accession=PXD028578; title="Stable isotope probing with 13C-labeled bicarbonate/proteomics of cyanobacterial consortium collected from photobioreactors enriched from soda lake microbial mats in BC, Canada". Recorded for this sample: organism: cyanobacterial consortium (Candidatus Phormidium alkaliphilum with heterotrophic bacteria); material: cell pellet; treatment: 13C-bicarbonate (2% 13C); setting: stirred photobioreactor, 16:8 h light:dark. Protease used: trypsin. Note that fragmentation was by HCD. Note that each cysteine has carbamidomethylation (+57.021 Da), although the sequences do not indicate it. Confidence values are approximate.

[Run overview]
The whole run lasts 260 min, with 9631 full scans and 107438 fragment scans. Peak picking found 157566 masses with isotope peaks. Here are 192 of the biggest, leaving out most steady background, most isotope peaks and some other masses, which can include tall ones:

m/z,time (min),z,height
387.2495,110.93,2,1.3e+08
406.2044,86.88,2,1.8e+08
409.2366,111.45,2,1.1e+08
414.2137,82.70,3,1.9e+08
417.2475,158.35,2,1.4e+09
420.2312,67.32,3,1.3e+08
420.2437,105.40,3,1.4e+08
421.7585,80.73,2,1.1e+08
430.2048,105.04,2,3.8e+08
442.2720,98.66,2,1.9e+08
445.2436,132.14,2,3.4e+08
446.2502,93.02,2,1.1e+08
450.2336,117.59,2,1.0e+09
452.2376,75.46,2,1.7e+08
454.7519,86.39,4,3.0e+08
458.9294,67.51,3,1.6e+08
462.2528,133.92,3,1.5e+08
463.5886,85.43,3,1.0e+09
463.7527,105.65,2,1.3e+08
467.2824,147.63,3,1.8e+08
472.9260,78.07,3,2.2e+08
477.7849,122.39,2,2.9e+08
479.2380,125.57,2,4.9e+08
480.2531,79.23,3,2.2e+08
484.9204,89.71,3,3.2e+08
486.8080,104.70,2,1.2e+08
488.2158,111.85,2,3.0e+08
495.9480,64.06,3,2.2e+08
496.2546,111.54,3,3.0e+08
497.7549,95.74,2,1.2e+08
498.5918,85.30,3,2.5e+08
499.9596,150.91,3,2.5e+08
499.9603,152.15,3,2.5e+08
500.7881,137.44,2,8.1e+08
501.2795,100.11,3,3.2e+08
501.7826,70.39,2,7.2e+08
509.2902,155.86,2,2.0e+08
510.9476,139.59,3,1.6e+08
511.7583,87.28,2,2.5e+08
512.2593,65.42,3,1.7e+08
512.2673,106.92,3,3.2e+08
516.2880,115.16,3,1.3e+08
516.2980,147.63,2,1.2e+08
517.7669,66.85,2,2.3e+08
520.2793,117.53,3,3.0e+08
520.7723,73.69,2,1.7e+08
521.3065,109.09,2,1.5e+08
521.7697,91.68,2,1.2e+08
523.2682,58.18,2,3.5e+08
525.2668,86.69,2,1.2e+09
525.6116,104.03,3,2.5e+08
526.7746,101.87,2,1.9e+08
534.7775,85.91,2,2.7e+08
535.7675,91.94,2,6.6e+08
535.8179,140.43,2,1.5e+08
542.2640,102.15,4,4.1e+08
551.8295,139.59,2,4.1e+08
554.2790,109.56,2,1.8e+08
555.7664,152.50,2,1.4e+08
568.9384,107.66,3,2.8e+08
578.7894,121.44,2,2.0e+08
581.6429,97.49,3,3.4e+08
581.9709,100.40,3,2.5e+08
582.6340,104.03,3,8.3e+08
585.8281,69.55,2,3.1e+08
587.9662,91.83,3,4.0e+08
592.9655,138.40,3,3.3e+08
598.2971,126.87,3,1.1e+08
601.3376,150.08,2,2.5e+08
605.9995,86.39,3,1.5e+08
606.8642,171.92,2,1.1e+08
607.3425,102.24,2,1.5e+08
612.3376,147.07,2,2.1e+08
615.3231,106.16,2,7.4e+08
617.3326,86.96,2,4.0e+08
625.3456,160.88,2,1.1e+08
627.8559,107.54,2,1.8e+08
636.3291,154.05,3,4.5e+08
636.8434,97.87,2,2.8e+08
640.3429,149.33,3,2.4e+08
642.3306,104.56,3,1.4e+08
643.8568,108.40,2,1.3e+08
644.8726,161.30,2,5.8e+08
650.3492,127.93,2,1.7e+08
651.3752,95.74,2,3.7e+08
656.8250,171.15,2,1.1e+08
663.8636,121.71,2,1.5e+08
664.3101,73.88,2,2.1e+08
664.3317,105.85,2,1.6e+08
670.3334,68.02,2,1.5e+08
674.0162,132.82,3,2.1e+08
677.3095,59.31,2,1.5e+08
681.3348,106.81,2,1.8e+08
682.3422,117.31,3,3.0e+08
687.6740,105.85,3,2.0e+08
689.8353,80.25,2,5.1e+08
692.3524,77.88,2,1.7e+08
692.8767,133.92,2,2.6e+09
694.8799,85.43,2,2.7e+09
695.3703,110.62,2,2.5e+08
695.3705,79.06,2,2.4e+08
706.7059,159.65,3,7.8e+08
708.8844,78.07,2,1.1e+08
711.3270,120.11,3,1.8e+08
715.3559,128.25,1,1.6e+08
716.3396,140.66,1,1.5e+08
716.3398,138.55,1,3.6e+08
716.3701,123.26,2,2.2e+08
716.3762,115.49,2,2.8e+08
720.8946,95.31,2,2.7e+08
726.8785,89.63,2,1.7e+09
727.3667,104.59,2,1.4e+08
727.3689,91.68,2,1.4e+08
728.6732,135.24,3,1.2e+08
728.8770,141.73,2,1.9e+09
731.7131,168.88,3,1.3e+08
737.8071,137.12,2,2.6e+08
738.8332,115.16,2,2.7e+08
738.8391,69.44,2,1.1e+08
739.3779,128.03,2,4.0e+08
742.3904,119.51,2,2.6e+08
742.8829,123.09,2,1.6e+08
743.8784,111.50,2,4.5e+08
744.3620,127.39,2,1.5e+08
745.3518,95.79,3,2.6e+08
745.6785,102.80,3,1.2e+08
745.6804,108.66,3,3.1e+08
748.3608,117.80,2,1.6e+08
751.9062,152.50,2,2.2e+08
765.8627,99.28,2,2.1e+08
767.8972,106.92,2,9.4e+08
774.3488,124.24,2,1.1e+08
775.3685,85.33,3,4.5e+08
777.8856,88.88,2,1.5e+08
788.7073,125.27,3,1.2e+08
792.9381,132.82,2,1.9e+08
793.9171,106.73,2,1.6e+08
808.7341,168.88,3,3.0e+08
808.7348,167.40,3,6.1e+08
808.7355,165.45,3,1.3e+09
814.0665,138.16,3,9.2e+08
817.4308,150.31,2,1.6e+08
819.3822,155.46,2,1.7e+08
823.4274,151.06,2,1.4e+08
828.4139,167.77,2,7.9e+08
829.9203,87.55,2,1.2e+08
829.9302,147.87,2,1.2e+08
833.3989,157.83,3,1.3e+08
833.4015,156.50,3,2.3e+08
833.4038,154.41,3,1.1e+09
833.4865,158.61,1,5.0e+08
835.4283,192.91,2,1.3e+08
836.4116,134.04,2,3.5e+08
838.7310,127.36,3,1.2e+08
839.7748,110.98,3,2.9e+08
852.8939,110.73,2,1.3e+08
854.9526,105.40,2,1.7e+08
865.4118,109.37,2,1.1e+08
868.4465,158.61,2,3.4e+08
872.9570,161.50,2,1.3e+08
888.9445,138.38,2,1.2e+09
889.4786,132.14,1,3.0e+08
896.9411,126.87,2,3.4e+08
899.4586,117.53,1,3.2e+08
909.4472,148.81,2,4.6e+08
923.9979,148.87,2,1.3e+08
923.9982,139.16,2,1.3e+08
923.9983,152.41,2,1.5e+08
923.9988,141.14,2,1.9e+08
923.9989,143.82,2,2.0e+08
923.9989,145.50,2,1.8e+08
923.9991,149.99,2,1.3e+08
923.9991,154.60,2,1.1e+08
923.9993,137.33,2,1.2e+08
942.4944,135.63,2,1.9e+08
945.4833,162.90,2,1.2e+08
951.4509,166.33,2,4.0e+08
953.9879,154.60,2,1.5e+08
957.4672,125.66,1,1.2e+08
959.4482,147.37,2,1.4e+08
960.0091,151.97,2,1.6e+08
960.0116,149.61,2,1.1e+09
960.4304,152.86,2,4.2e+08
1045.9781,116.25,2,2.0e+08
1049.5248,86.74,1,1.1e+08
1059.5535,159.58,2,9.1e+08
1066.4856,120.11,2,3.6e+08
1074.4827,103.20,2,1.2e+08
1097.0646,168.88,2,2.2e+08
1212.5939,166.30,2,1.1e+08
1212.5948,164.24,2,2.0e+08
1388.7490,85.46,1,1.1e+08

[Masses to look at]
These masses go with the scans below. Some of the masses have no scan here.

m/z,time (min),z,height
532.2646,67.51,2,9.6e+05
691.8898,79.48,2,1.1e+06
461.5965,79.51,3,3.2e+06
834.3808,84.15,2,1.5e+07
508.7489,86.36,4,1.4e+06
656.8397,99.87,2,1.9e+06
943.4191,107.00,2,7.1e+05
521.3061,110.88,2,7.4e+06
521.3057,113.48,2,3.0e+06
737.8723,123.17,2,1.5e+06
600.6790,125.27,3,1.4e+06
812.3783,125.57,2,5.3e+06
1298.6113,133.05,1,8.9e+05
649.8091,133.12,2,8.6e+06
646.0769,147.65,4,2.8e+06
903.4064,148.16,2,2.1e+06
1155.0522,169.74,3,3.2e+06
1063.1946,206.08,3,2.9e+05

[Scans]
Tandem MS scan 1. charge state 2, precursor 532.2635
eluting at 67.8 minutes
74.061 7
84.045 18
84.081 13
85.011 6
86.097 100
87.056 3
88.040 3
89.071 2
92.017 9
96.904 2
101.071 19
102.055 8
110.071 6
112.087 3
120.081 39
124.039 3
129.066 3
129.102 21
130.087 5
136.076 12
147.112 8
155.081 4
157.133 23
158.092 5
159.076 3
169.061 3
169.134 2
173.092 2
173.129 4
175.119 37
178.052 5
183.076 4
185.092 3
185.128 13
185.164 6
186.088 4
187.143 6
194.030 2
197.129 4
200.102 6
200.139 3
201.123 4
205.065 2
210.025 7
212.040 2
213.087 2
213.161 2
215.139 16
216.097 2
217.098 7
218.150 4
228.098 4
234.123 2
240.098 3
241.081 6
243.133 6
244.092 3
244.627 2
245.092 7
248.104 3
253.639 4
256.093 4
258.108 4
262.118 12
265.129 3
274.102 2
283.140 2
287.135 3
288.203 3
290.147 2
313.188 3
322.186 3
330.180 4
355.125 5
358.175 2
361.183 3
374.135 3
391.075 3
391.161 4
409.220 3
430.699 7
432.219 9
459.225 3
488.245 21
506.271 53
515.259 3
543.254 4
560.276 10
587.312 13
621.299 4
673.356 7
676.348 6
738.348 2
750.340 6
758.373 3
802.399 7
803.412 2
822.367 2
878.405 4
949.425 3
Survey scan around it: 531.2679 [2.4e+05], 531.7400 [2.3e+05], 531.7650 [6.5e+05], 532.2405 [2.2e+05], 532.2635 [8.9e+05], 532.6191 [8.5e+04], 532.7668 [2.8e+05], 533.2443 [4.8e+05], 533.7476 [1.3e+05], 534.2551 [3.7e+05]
Annotated peaks: {"175.119": "y1 +R", "290.147": "y2 +D", "361.183": "y3 +A", "432.219": "y4 +A", "560.276": "y5 +Q", "673.356": "y6 +L", "802.399": "y7 +E", "262.118": "b2 +FN", "391.161": "b3 +E", "158.092": "y1-NH3", "543.254": "y5-NH3", "245.092": "b2-NH3", "374.135": "b3-NH3", "234.123": "a2", "258.108": "internal-AAD", "313.188": "internal-LQA", "84.045": "Imm-E-H2O", "86.097": "Imm-L/I", "87.056": "Imm-N", "88.040": "Imm-D", "101.071": "Imm-Q", "102.055": "Imm-E", "112.087": "Imm-R-NH3", "120.081": "Imm-F"}
Shortlist: {"FNELQAADR": 0.99}

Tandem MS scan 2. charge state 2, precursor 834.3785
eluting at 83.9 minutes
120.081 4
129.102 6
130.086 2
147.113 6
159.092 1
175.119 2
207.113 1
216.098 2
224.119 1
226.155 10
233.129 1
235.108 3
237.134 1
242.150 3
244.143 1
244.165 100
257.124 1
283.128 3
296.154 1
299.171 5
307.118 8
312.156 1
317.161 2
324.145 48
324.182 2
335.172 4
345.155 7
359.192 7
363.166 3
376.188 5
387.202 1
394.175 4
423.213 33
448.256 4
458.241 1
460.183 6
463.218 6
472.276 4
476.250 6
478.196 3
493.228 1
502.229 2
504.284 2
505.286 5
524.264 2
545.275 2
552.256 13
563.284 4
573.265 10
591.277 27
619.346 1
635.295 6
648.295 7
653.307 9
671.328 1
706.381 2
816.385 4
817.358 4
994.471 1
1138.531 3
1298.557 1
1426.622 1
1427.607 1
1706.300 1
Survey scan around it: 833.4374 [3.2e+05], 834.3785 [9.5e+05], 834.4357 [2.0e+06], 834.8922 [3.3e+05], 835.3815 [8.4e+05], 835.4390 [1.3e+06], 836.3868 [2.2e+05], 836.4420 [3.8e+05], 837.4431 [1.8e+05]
Annotated peaks: {"147.113": "y1 +K", "994.471": "y9", "1138.531": "y11 +GS", "1298.557": "y12 +C", "1426.622": "y14 +GA", "242.150": "b2 +LQ", "299.171": "b3 +G", "129.102": "y1-H2O", "130.086": "y1-NH3"}
Shortlist: {"LQGACGSCPSSAMTLK": 0.90}

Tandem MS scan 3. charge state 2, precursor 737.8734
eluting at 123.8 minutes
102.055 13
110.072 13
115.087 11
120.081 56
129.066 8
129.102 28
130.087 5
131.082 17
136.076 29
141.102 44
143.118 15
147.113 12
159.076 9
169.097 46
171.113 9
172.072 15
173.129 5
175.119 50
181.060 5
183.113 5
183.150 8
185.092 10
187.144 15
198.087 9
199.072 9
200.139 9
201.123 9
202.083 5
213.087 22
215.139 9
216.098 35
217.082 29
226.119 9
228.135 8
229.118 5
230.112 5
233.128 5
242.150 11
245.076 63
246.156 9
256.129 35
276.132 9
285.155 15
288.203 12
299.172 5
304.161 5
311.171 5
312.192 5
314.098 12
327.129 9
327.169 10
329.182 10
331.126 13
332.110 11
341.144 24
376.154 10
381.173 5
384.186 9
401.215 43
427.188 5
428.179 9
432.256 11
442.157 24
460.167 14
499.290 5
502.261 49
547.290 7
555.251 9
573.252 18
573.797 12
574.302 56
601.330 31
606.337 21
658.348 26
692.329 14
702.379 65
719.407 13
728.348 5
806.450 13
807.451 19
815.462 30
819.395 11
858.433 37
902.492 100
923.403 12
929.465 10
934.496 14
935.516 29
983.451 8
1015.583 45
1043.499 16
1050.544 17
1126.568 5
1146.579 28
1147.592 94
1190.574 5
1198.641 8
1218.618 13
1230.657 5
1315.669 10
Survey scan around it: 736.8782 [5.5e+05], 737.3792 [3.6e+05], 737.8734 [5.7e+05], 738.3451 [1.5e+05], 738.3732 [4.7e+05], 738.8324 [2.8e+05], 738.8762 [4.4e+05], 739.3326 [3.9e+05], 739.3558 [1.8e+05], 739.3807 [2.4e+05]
Annotated peaks: {"175.119": "y1 +R", "304.161": "y2 +E", "401.215": "y3 +P", "502.261": "y4 +T", "601.330": "y5 +V", "702.379": "y6 +T", "815.462": "y7 +L", "902.492": "y8 +S", "1015.583": "y9 +L", "1230.657": "y11 +SQ", "245.076": "b2 +N(+0.98)E", "332.110": "b3 +S", "460.167": "b4 +Q", "573.252": "b5 +L", "384.186": "y3-NH3", "499.290": "y9-H2O²⁺", "314.098": "b3-H2O", "442.157": "b4-H2O", "217.082": "a2", "311.171": "internal-SQL-H2O", "329.182": "internal-SQL", "102.055": "Imm-E"}
Shortlist: {"N(+0.98)ESQLSLTVTPER": 0.99}

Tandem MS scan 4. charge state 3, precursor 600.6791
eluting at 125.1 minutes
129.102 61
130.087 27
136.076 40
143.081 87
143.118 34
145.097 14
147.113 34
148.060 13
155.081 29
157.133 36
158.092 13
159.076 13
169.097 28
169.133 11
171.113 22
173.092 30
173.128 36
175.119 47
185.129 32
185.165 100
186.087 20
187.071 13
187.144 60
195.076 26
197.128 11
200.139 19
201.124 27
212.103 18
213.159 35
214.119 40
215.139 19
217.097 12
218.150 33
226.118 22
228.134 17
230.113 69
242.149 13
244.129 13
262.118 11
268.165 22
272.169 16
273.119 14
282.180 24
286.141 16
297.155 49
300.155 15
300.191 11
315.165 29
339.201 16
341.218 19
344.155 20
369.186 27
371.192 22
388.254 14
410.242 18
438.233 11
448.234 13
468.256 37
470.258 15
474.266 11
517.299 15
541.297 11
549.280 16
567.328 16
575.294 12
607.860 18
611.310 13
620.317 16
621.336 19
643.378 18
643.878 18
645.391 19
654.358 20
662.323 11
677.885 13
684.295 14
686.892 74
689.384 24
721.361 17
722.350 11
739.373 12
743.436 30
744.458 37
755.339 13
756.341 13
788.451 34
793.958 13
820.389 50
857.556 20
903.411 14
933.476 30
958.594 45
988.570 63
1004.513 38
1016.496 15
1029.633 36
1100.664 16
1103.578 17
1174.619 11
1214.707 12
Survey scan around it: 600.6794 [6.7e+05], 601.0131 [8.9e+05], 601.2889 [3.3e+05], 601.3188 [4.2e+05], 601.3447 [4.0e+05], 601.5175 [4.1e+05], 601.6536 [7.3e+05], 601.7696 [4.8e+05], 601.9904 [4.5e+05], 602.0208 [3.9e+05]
Annotated peaks: {"147.113": "y1 +K", "218.150": "y2 +A", "388.254": "y4 +AV", "517.299": "y5 +E", "645.391": "y6 +K", "744.458": "y7 +V", "958.594": "y9 +TI", "1029.633": "y10 +A", "1100.664": "y11 +A", "1214.707": "y12 +N", "607.860": "y12²⁺", "643.378": "y13²⁺ +A", "686.892": "y14²⁺ +S", "743.436": "y15²⁺ +I", "793.958": "y16²⁺ +T", "143.081": "b2 +AA", "214.119": "b3 +A", "315.165": "b4 +T", "129.102": "y1-H2O", "130.087": "y1-NH3", "200.139": "y2-H2O", "201.124": "y2-NH3", "300.191": "y3-NH3", "677.885": "y14-H2O²⁺", "297.155": "b4-H2O", "410.242": "b5-H2O", "226.118": "internal-AAT-H2O", "242.149": "internal-AVA", "244.129": "internal-AAT", "273.119": "internal-SAN", "300.155": "internal-EAV", "344.155": "internal-SANA", "371.192": "internal-EAVA", "643.878": "y13²⁺ iso1"}
Shortlist: {"AAATISANAATIVKEAVAK": 0.99}

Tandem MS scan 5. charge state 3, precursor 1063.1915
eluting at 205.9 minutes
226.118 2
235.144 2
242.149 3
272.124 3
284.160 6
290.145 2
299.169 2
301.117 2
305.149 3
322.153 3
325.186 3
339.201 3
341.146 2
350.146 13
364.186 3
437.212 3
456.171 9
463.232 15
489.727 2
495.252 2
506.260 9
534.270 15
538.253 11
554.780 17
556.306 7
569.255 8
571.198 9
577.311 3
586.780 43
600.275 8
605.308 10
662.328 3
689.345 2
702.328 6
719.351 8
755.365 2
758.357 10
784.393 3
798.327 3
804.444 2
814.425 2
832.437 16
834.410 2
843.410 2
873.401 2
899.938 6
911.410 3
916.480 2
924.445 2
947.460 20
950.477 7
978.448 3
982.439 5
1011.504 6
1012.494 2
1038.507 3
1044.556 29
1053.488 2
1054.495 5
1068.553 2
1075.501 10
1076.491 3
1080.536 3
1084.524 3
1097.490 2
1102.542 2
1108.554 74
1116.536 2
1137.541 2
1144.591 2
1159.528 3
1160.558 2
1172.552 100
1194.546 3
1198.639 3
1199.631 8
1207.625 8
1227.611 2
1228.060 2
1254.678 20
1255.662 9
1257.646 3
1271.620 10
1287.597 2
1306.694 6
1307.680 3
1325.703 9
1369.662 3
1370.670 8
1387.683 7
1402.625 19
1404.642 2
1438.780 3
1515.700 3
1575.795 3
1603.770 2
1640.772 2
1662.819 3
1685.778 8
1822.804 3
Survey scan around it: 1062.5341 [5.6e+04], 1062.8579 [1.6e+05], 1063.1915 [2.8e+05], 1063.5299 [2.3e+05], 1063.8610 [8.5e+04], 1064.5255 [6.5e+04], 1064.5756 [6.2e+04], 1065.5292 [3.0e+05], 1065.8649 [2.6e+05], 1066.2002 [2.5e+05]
Annotated peaks: {"322.153": "y2 +M(+15.99)R", "350.146": "b2 +YW", "463.232": "b3 +L", "534.270": "b4 +A", "605.308": "b5 +A", "662.328": "b6 +G", "719.351": "b7 +G", "832.437": "b8 +I", "947.460": "b9 +D", "1287.597": "b12 +PDQ", "814.425": "b8-H2O", "577.311": "a5"}
Shortlist: {"YWLAAGGIDPDQEISTIVVPPPQMVAN(+0.98)M(+15.99)R picked at isotope +2": 0.60, "YWLAAGGIDPDQEISTIVVPPPQ(+0.98)MVANM(+15.99)R picked at isotope +2": 0.15, "YWLAAGGIDPDQEISTIVVPPPQMVANM(+15.99)R picked at isotope +3": 0.10}
Deamidation and a 13C precursor both add about 1 Da.

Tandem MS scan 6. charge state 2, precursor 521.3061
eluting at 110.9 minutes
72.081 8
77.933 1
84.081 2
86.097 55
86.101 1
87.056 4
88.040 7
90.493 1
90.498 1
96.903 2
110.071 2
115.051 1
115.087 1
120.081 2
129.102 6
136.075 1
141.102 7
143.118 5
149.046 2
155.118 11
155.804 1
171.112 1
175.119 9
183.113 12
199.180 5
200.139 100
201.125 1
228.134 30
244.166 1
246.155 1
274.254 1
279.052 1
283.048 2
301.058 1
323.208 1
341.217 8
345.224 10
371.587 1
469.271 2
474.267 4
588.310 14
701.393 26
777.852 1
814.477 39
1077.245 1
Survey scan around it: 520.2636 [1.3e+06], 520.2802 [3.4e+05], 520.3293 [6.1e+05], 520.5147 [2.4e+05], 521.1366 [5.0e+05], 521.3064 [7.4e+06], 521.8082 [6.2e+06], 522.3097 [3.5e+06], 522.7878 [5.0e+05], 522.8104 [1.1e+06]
Annotated peaks: {"175.119": "y1 +R", "345.224": "y3 +GI", "474.267": "y4 +E", "588.310": "y5 +N", "701.393": "y6 +L", "814.477": "y7 +L", "228.134": "b2 +NI", "341.217": "b3 +L", "323.208": "b3-H2O", "87.056": "a1", "200.139": "a2", "143.118": "internal-GI-CO", "171.112": "internal-GI", "86.097": "Imm-L/I"}
Shortlist: {"NILLNEGIR": 0.80, "NLLLNEGIR": 0.15}
The sequence fits with Ile and with Leu.

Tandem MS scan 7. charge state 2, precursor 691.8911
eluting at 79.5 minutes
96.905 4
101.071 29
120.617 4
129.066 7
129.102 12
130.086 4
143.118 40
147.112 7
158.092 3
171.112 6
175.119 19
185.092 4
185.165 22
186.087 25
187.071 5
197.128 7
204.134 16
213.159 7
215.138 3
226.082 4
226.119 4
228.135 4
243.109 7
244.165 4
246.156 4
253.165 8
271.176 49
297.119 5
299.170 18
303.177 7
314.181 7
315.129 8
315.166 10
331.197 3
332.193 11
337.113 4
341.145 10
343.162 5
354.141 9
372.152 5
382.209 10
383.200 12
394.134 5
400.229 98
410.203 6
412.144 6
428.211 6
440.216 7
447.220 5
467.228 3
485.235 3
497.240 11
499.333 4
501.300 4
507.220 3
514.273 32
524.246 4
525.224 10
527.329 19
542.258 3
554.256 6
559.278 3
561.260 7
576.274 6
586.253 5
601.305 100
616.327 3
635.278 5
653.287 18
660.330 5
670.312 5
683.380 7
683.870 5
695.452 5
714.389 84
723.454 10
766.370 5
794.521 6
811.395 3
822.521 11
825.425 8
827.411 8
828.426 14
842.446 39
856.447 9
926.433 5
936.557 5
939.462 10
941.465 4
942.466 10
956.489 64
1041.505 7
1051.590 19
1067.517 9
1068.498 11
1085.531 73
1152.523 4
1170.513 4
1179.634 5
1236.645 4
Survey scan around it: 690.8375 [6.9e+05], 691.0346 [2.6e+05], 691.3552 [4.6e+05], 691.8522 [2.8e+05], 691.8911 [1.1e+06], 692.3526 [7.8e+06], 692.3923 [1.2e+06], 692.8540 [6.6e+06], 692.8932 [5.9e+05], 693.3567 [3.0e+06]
Annotated peaks: {"147.112": "y1 +K", "204.134": "y2 +G", "332.193": "y3 +Q", "447.220": "y4 +D", "561.260": "y5 +N", "660.330": "y6 +V", "856.447": "y8 +PV", "527.329": "b5", "723.454": "b7 +PV", "822.521": "b8 +V", "936.557": "b9 +N", "1051.590": "b10 +D", "1179.634": "b11 +Q", "129.102": "y1-H2O", "130.086": "y1-NH3", "314.181": "y3-H2O", "315.166": "y3-NH3", "253.165": "b2-NH3", "499.333": "a5", "695.452": "a7", "794.521": "a8", "683.380": "precursor-NH3²⁺", "101.071": "Imm-Q"}
Shortlist: {"RISGLPVVNDQGK": 0.90}
Apparently also in the isolation window: GAGIENQLSNPGAR, charge 2, m/z 692.35; its peaks: b2 129.066, y1 175.119, b3 186.087, y2 246.156, b4 299.170, y3 303.177, y4 400.229, b5 428.211, y5 514.273, b6 542.258, y6 601.305, b7 670.312, y7 714.389, y8 842.446, y9 956.489, y10 1085.531

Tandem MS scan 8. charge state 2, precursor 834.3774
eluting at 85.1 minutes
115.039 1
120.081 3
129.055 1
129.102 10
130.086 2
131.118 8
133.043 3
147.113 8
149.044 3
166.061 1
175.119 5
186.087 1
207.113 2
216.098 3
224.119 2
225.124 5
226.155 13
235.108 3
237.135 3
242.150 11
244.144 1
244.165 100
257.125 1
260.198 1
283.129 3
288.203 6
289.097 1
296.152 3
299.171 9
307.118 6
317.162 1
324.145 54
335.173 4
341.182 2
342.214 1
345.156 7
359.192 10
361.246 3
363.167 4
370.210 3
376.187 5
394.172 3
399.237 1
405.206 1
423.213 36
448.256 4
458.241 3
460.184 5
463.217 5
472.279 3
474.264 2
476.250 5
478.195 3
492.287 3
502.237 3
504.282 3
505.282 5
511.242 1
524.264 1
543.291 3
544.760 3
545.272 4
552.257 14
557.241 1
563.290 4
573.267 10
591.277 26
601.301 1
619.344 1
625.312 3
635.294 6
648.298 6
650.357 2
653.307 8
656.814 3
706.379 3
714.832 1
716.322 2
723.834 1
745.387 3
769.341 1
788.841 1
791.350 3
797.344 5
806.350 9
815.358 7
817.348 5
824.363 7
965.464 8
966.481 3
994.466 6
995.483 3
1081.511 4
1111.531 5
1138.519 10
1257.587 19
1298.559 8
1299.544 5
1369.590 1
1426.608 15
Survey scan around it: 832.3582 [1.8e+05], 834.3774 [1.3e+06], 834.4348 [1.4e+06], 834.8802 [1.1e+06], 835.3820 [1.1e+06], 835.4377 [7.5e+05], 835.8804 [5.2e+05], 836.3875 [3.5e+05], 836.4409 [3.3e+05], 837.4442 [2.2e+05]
The same precursor as scan 2. Shared peaks include scan 2's b2, b3, y1, y9, y11, y12 and y14.
Annotated peaks: {"147.113": "y1 +K", "260.198": "y2 +L", "361.246": "y3 +T", "492.287": "y4 +M", "650.357": "y6 +SA", "994.466": "y9 +CPS", "1081.511": "y10 +S", "1138.519": "y11 +G", "1298.559": "y12 +C", "1369.590": "y13 +A", "1426.608": "y14 +G", "242.150": "b2 +LQ", "299.171": "b3 +G", "370.210": "b4 +A", "129.102": "y1-H2O", "130.086": "y1-NH3", "225.124": "b2-NH3", "342.214": "a4", "133.043": "Imm-C(cam)"}
Shortlist: {"LQGACGSCPSSAMTLK": 0.90}

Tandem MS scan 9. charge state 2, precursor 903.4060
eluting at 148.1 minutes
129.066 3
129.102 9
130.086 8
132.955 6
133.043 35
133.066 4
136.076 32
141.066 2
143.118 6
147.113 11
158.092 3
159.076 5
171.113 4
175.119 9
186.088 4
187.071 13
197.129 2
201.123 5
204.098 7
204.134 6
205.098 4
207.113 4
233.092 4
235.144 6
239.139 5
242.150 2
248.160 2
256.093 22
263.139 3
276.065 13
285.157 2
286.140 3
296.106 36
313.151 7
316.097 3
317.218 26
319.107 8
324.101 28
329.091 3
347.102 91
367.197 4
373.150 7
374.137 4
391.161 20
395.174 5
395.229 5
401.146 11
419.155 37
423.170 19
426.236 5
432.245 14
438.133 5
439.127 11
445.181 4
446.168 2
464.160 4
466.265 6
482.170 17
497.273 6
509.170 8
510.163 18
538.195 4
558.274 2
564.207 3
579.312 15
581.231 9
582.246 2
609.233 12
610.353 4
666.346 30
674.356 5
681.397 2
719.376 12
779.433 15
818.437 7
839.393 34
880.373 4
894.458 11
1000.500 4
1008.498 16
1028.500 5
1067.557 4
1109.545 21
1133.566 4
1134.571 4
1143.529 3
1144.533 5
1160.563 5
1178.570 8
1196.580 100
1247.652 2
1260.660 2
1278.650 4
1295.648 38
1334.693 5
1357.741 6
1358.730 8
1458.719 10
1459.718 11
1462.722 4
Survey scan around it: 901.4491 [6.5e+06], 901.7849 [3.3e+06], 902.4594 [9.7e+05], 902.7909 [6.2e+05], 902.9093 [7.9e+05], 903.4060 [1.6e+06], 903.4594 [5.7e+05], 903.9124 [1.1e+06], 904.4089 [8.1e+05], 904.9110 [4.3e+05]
Annotated peaks: {"147.113": "y1 +K", "317.218": "y3 +GL", "432.245": "y4 +D", "579.312": "y5 +F", "666.346": "y6 +S", "779.433": "y7 +L", "894.458": "y8 +D", "1008.498": "y9 +N", "1109.545": "y10 +T", "1196.580": "y11 +S", "1295.648": "y12 +V", "1458.719": "y13 +Y", "187.071": "b2 +AD", "347.102": "b3 +C", "510.163": "b4 +Y", "609.233": "b5 +V", "129.102": "y1-H2O", "130.086": "y1-NH3", "1178.570": "y11-H2O", "329.091": "b3-H2O", "159.076": "a2", "319.107": "a3", "482.170": "a4", "143.118": "internal-GL-CO", "171.113": "internal-GL", "201.123": "internal-LS", "235.144": "internal-YV-CO", "263.139": "internal-YV", "276.065": "internal-DC", "286.140": "internal-DGL", "296.106": "internal-CY-CO", "324.101": "internal-CY", "423.170": "internal-CYV", "439.127": "internal-DCY", "538.195": "internal-DCYV", "133.043": "Imm-C(cam)", "136.076": "Imm-Y", "1459.718": "y13 iso1"}
Shortlist: {"ADCYVSTNDLSFDGLK picked at isotope +1": 0.99}

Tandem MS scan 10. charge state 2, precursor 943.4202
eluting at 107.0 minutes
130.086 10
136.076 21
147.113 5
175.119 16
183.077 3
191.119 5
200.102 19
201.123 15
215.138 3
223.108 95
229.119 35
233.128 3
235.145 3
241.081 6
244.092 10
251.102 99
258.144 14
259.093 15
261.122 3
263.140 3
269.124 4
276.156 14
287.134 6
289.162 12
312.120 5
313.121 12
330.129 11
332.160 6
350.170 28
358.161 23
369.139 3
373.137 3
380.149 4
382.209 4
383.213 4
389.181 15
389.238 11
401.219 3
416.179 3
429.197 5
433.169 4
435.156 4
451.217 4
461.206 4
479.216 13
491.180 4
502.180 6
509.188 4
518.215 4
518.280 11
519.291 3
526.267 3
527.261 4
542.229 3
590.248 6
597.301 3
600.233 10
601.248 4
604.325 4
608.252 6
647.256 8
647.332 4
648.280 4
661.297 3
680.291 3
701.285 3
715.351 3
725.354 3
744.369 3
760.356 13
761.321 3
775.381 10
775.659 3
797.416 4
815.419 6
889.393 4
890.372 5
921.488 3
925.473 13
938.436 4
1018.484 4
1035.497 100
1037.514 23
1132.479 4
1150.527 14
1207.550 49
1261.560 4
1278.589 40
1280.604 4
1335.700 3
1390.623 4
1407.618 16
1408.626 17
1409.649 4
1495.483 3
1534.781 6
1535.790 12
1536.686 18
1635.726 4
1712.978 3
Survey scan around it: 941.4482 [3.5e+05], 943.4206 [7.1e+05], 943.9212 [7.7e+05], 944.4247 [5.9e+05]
Annotated peaks: {"147.113": "y1 +K", "276.156": "y2 +E", "389.238": "y3 +I", "518.280": "y4 +E", "647.332": "y5 +E", "775.381": "y6 +Q", "938.436": "y7 +Y", "1035.497": "y8 +P", "1150.527": "y9 +D", "1207.550": "y10 +G", "1278.589": "y11 +A", "1407.618": "y12 +E", "1536.686": "y13 +E", "1635.726": "y14 +V", "251.102": "b2 +SY", "350.170": "b3 +V", "479.216": "b4 +E", "608.252": "b5 +E", "130.086": "y1-NH3", "258.144": "y2-H2O", "1018.484": "y8-NH3", "1261.560": "y11-NH3", "1390.623": "y12-NH3", "332.160": "b3-H2O", "461.206": "b4-H2O", "590.248": "b5-H2O", "223.108": "a2", "451.217": "a4", "201.123": "internal-VE-CO", "229.119": "internal-VE", "233.128": "internal-PY-CO", "235.145": "internal-YV-CO", "241.081": "internal-EE-H2O", "244.092": "internal-AGD", "259.093": "internal-EE", "261.122": "internal-PY", "263.140": "internal-YV", "312.120": "internal-EEA-H2O", "330.129": "internal-EEA", "358.161": "internal-VEE", "373.137": "internal-EAGD", "389.181": "internal-PYQ", "429.197": "internal-VEEA", "433.169": "internal-GDPY", "136.076": "Imm-Y", "1408.626": "y12 iso1"}
Shortlist: {"SYVEEAGDPYQEEIEK": 0.99}

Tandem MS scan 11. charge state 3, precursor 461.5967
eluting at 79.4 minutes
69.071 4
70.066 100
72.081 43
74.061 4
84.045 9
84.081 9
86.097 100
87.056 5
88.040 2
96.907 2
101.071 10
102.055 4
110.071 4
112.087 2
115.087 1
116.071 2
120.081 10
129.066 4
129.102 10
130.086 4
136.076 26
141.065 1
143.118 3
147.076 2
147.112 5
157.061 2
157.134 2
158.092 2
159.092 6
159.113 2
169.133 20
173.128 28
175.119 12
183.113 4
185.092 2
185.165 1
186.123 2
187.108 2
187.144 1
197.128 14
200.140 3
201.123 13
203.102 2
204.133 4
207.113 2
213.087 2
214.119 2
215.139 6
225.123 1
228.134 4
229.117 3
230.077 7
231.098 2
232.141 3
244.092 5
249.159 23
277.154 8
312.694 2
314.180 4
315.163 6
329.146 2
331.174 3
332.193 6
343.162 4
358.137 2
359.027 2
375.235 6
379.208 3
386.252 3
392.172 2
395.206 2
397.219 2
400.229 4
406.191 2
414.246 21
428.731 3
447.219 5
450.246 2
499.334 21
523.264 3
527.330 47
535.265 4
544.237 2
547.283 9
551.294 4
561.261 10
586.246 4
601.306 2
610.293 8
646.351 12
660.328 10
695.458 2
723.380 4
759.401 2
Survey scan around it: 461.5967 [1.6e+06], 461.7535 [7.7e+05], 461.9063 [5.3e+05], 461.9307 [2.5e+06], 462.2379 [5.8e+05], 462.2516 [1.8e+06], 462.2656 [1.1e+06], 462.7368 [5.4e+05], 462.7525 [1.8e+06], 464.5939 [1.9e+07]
The same neutral mass as scan 7, in a different charge state and at about the same time. The peaks in common include that scan's b5, y1, y2, y3, y4, y5 and y6.
Annotated peaks: {"147.112": "y1 +K", "74.061": "y1²⁺", "204.133": "y2 +G", "332.193": "y3 +Q", "447.219": "y4 +D", "561.261": "y5 +N", "660.328": "y6 +V", "759.401": "y7 +V", "428.731": "y8²⁺ +P", "414.246": "b4", "527.330": "b5 +L", "312.694": "b6²⁺ +P", "129.102": "y1-H2O", "130.086": "y1-NH3", "186.123": "y2-H2O", "187.108": "y2-NH3", "314.180": "y3-H2O", "315.163": "y3-NH3", "544.237": "y5-NH3", "397.219": "b4-NH3", "386.252": "a4", "499.334": "a5", "169.133": "internal-PV-CO", "197.128": "internal-PV", "214.119": "internal-VN", "230.077": "internal-ND", "244.092": "internal-DQ", "329.146": "internal-VND", "358.137": "internal-NDQ", "70.066": "Imm-P", "72.081": "Imm-V", "84.045": "Imm-Q-NH3", "84.081": "Imm-K-NH3", "86.097": "Imm-L/I", "87.056": "Imm-N", "88.040": "Imm-D", "101.071": "Imm-Q", "112.087": "Imm-R-NH3"}
Shortlist: {"RISGLPVVNDQGK": 0.99}
Apparently also in the isolation window: SLLSQGYR, charge 2, m/z 462.25; its peaks: y1 175.119, b2 201.123, y3 395.206, y4 523.264, y5 610.293, y6 723.380

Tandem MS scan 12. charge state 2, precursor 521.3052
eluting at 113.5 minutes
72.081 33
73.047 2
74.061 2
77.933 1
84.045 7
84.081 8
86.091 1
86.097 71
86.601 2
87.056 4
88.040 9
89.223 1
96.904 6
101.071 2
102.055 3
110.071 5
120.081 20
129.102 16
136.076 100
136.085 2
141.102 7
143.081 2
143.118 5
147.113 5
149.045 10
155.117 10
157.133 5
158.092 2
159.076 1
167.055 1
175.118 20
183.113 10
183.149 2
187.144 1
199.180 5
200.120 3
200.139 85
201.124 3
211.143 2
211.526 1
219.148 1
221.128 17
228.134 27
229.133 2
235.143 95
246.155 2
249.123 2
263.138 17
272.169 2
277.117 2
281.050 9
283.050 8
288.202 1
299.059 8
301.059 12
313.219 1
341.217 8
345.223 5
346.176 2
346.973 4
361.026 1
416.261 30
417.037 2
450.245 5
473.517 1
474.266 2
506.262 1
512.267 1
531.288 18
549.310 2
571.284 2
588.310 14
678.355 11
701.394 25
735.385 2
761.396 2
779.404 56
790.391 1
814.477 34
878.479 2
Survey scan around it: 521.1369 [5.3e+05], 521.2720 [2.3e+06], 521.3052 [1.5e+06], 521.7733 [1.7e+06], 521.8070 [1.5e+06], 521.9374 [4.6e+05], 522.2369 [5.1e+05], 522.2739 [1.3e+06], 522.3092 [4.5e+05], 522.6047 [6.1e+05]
Annotated peaks: {"175.118": "y1 +R", "288.202": "y2 +I", "345.223": "y3 +G", "474.266": "y4 +E", "588.310": "y5 +N", "701.394": "y6 +L", "814.477": "y7 +L", "228.134": "b2 +NI", "341.217": "b3 +L", "158.092": "y1-NH3", "571.284": "y5-NH3", "87.056": "a1", "200.139": "a2", "313.219": "a3", "84.045": "Imm-E-H2O", "86.097": "Imm-L/I", "102.055": "Imm-E"}
Shortlist: {"NILLNEGIR": 0.80, "NLLLNEGIR": 0.15}
The sequence fits with Ile and with Leu.

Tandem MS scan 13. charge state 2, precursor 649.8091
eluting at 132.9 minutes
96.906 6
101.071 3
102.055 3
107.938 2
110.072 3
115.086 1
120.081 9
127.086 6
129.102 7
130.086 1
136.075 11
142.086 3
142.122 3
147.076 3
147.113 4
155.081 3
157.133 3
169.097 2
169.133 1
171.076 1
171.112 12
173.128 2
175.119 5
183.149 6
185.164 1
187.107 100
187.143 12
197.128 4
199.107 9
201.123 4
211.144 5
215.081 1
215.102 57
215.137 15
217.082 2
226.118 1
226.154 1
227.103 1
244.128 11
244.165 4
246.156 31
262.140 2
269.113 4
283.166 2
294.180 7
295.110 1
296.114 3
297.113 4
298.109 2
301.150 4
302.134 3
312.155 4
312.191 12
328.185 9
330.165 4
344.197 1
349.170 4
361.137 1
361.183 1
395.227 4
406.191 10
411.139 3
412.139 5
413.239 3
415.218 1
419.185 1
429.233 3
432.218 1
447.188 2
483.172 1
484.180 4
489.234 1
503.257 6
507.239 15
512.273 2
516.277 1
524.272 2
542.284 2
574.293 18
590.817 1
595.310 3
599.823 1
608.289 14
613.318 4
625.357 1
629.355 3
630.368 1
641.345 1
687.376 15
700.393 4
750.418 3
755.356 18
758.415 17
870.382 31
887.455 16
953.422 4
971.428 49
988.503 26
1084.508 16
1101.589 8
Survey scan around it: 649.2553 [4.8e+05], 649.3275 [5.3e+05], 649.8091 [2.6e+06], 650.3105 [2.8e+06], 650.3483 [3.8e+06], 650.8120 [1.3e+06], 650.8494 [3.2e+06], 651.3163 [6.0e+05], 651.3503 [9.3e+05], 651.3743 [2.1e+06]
Annotated peaks: {"147.113": "y1 +K", "262.140": "y2 +D", "349.170": "y3 +S", "406.191": "y4 +G", "507.239": "y5 +T", "608.289": "y6 +T", "755.356": "y7 +F", "870.382": "y8 +D", "971.428": "y9 +T", "1084.508": "y10 +I", "215.102": "b2 +DV", "328.185": "b3 +I", "429.233": "b4 +T", "129.102": "y1-H2O", "130.086": "y1-NH3", "244.128": "y2-H2O", "489.234": "y5-H2O", "953.422": "y9-H2O", "187.107": "a2", "187.143": "internal-IT-CO", "197.128": "internal-IT-H2O", "215.137": "internal-IT", "217.082": "internal-TD", "312.155": "internal-ITD-H2O", "330.165": "internal-ITD", "361.137": "internal-TGSD", "120.081": "Imm-F"}
Shortlist: {"DVITDFTTGSDK": 0.99}

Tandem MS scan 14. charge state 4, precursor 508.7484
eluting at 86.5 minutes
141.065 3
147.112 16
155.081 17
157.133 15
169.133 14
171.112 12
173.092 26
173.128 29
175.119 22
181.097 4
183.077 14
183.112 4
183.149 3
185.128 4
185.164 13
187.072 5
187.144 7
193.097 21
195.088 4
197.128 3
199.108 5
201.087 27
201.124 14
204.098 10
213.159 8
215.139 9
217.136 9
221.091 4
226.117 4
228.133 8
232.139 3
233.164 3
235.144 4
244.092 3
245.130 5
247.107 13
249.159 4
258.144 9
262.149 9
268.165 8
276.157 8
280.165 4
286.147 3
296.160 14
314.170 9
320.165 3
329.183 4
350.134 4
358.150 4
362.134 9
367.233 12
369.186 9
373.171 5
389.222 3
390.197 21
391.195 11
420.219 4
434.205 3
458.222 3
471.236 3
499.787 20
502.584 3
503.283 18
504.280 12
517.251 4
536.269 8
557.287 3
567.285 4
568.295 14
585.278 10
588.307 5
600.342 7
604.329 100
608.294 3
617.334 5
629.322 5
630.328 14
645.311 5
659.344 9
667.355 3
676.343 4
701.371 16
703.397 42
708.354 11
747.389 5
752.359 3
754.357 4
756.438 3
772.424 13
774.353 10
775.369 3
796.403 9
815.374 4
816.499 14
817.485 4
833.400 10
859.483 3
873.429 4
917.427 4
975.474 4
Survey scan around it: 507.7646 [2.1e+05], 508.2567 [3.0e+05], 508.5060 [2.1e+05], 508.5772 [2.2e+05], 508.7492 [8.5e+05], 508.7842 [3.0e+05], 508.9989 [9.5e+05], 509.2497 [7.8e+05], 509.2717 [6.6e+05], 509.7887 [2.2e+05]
Annotated peaks: none
Shortlist: no confident match

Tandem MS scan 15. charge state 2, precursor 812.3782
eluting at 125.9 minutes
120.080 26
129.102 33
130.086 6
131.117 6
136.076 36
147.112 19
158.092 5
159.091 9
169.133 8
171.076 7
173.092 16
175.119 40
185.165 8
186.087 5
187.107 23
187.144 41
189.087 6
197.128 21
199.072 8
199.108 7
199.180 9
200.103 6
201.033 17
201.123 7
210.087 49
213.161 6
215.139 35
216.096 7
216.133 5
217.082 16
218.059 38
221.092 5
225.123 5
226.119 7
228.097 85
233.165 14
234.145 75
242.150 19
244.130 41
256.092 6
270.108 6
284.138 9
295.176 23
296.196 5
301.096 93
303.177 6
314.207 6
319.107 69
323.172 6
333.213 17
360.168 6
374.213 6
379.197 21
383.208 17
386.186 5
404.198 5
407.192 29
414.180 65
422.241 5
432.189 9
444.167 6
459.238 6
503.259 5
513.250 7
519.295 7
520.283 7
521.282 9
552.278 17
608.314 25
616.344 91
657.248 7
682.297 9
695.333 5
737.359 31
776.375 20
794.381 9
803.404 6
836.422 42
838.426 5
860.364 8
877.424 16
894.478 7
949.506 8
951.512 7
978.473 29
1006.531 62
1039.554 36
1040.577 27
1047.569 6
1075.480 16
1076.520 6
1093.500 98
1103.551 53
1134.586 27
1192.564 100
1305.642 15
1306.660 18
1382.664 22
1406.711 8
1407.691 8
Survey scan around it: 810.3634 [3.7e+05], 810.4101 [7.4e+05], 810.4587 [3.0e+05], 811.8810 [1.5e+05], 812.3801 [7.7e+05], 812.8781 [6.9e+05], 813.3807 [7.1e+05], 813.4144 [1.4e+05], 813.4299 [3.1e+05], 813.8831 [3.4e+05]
Annotated peaks: {"147.112": "y1 +K", "234.145": "y2 +S", "333.213": "y3 +V", "519.295": "y4 +W", "616.344": "y5 +P", "776.375": "y6 +C", "877.424": "y7 +T", "978.473": "y8 +T", "1093.500": "y9 +D", "1192.564": "y10 +V", "1305.642": "y11 +I", "1406.711": "y12 +T", "218.059": "b2 +GC", "319.107": "b3 +T", "432.189": "b4 +I", "129.102": "y1-H2O", "130.086": "y1-NH3", "216.133": "y2-H2O", "1075.480": "y9-H2O", "695.333": "y12-NH3²⁺", "301.096": "b3-H2O", "414.180": "b4-H2O", "513.250": "b5-H2O", "404.198": "a4", "296.196": "internal-TIV-H2O", "314.207": "internal-TIV", "383.208": "internal-PWV", "444.167": "internal-CPW", "159.091": "Imm-W"}
Shortlist: {"GCTIVDTTCPWVSK": 0.99}

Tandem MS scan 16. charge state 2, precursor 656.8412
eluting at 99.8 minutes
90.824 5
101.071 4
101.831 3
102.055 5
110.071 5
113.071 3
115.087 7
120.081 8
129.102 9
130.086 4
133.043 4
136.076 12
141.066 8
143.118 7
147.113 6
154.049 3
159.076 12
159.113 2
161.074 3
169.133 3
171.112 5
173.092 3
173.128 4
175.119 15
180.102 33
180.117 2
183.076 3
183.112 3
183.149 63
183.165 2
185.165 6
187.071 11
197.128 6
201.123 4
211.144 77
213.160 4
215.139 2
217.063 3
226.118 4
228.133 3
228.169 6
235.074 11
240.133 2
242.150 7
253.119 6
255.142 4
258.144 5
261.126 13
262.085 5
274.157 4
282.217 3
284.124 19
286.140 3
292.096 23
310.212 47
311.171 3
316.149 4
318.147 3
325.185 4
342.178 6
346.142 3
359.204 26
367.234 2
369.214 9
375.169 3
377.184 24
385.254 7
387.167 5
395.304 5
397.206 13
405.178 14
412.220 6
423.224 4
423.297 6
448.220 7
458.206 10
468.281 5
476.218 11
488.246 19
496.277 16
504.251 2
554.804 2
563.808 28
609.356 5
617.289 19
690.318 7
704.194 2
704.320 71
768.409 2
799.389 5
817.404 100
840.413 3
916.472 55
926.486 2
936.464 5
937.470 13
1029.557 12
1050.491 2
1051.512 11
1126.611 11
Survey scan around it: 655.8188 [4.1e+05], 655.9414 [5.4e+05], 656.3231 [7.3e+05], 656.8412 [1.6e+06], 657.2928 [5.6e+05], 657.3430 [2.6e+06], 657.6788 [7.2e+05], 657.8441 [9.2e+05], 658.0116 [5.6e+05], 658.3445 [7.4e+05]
Annotated peaks: {"175.119": "y1 +R", "359.204": "y3 +PS", "488.246": "y4 +E", "617.289": "y5 +E", "704.320": "y6 +S", "817.404": "y7 +L", "916.472": "y8 +V", "1029.557": "y9 +L", "1126.611": "y10 +P", "563.808": "y10²⁺", "187.071": "b2 +GE", "284.124": "b3 +P", "397.206": "b4 +L", "496.277": "b5 +V", "609.356": "b6 +L", "342.178": "y3-NH3", "799.389": "y7-H2O", "554.804": "y10-H2O²⁺", "936.464": "b9-H2O", "159.076": "a2", "369.214": "a4", "468.281": "a5", "173.128": "internal-LS-CO", "183.112": "internal-LS-H2O", "183.149": "internal-PL-CO", "185.165": "internal-LV-CO", "201.123": "internal-LS", "211.144": "internal-PL", "213.160": "internal-LV", "310.212": "internal-PLV", "423.297": "internal-PLVL", "102.055": "Imm-E"}
Shortlist: {"GEPLVLSEEPSR": 0.99}

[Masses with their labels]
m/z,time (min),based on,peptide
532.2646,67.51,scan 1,FNELQAADR
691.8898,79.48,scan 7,RISGLPVVNDQGK
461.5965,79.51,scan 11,RISGLPVVNDQGK
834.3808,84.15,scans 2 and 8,LQGACGSCPSSAMTLK
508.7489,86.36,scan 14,unlabelled
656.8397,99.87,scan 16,GEPLVLSEEPSR
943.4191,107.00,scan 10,SYVEEAGDPYQEEIEK
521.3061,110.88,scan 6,NILLNEGIR (I or L uncertain)
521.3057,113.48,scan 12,NILLNEGIR (I or L uncertain)
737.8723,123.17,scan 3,N(+0.98)ESQLSLTVTPER
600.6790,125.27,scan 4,AAATISANAATIVKEAVAK
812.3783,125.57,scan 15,GCTIVDTTCPWVSK
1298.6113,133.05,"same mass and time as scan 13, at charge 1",DVITDFTTGSDK
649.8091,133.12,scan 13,DVITDFTTGSDK
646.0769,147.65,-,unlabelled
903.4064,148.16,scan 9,ADCYVSTNDLSFDGLK picked at isotope +1
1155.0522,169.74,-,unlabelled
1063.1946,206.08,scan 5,YWLAAGGIDPDQEISTIVVPPPQMVAN(+0.98)M(+15.99)R picked at isotope +2 (uncertain)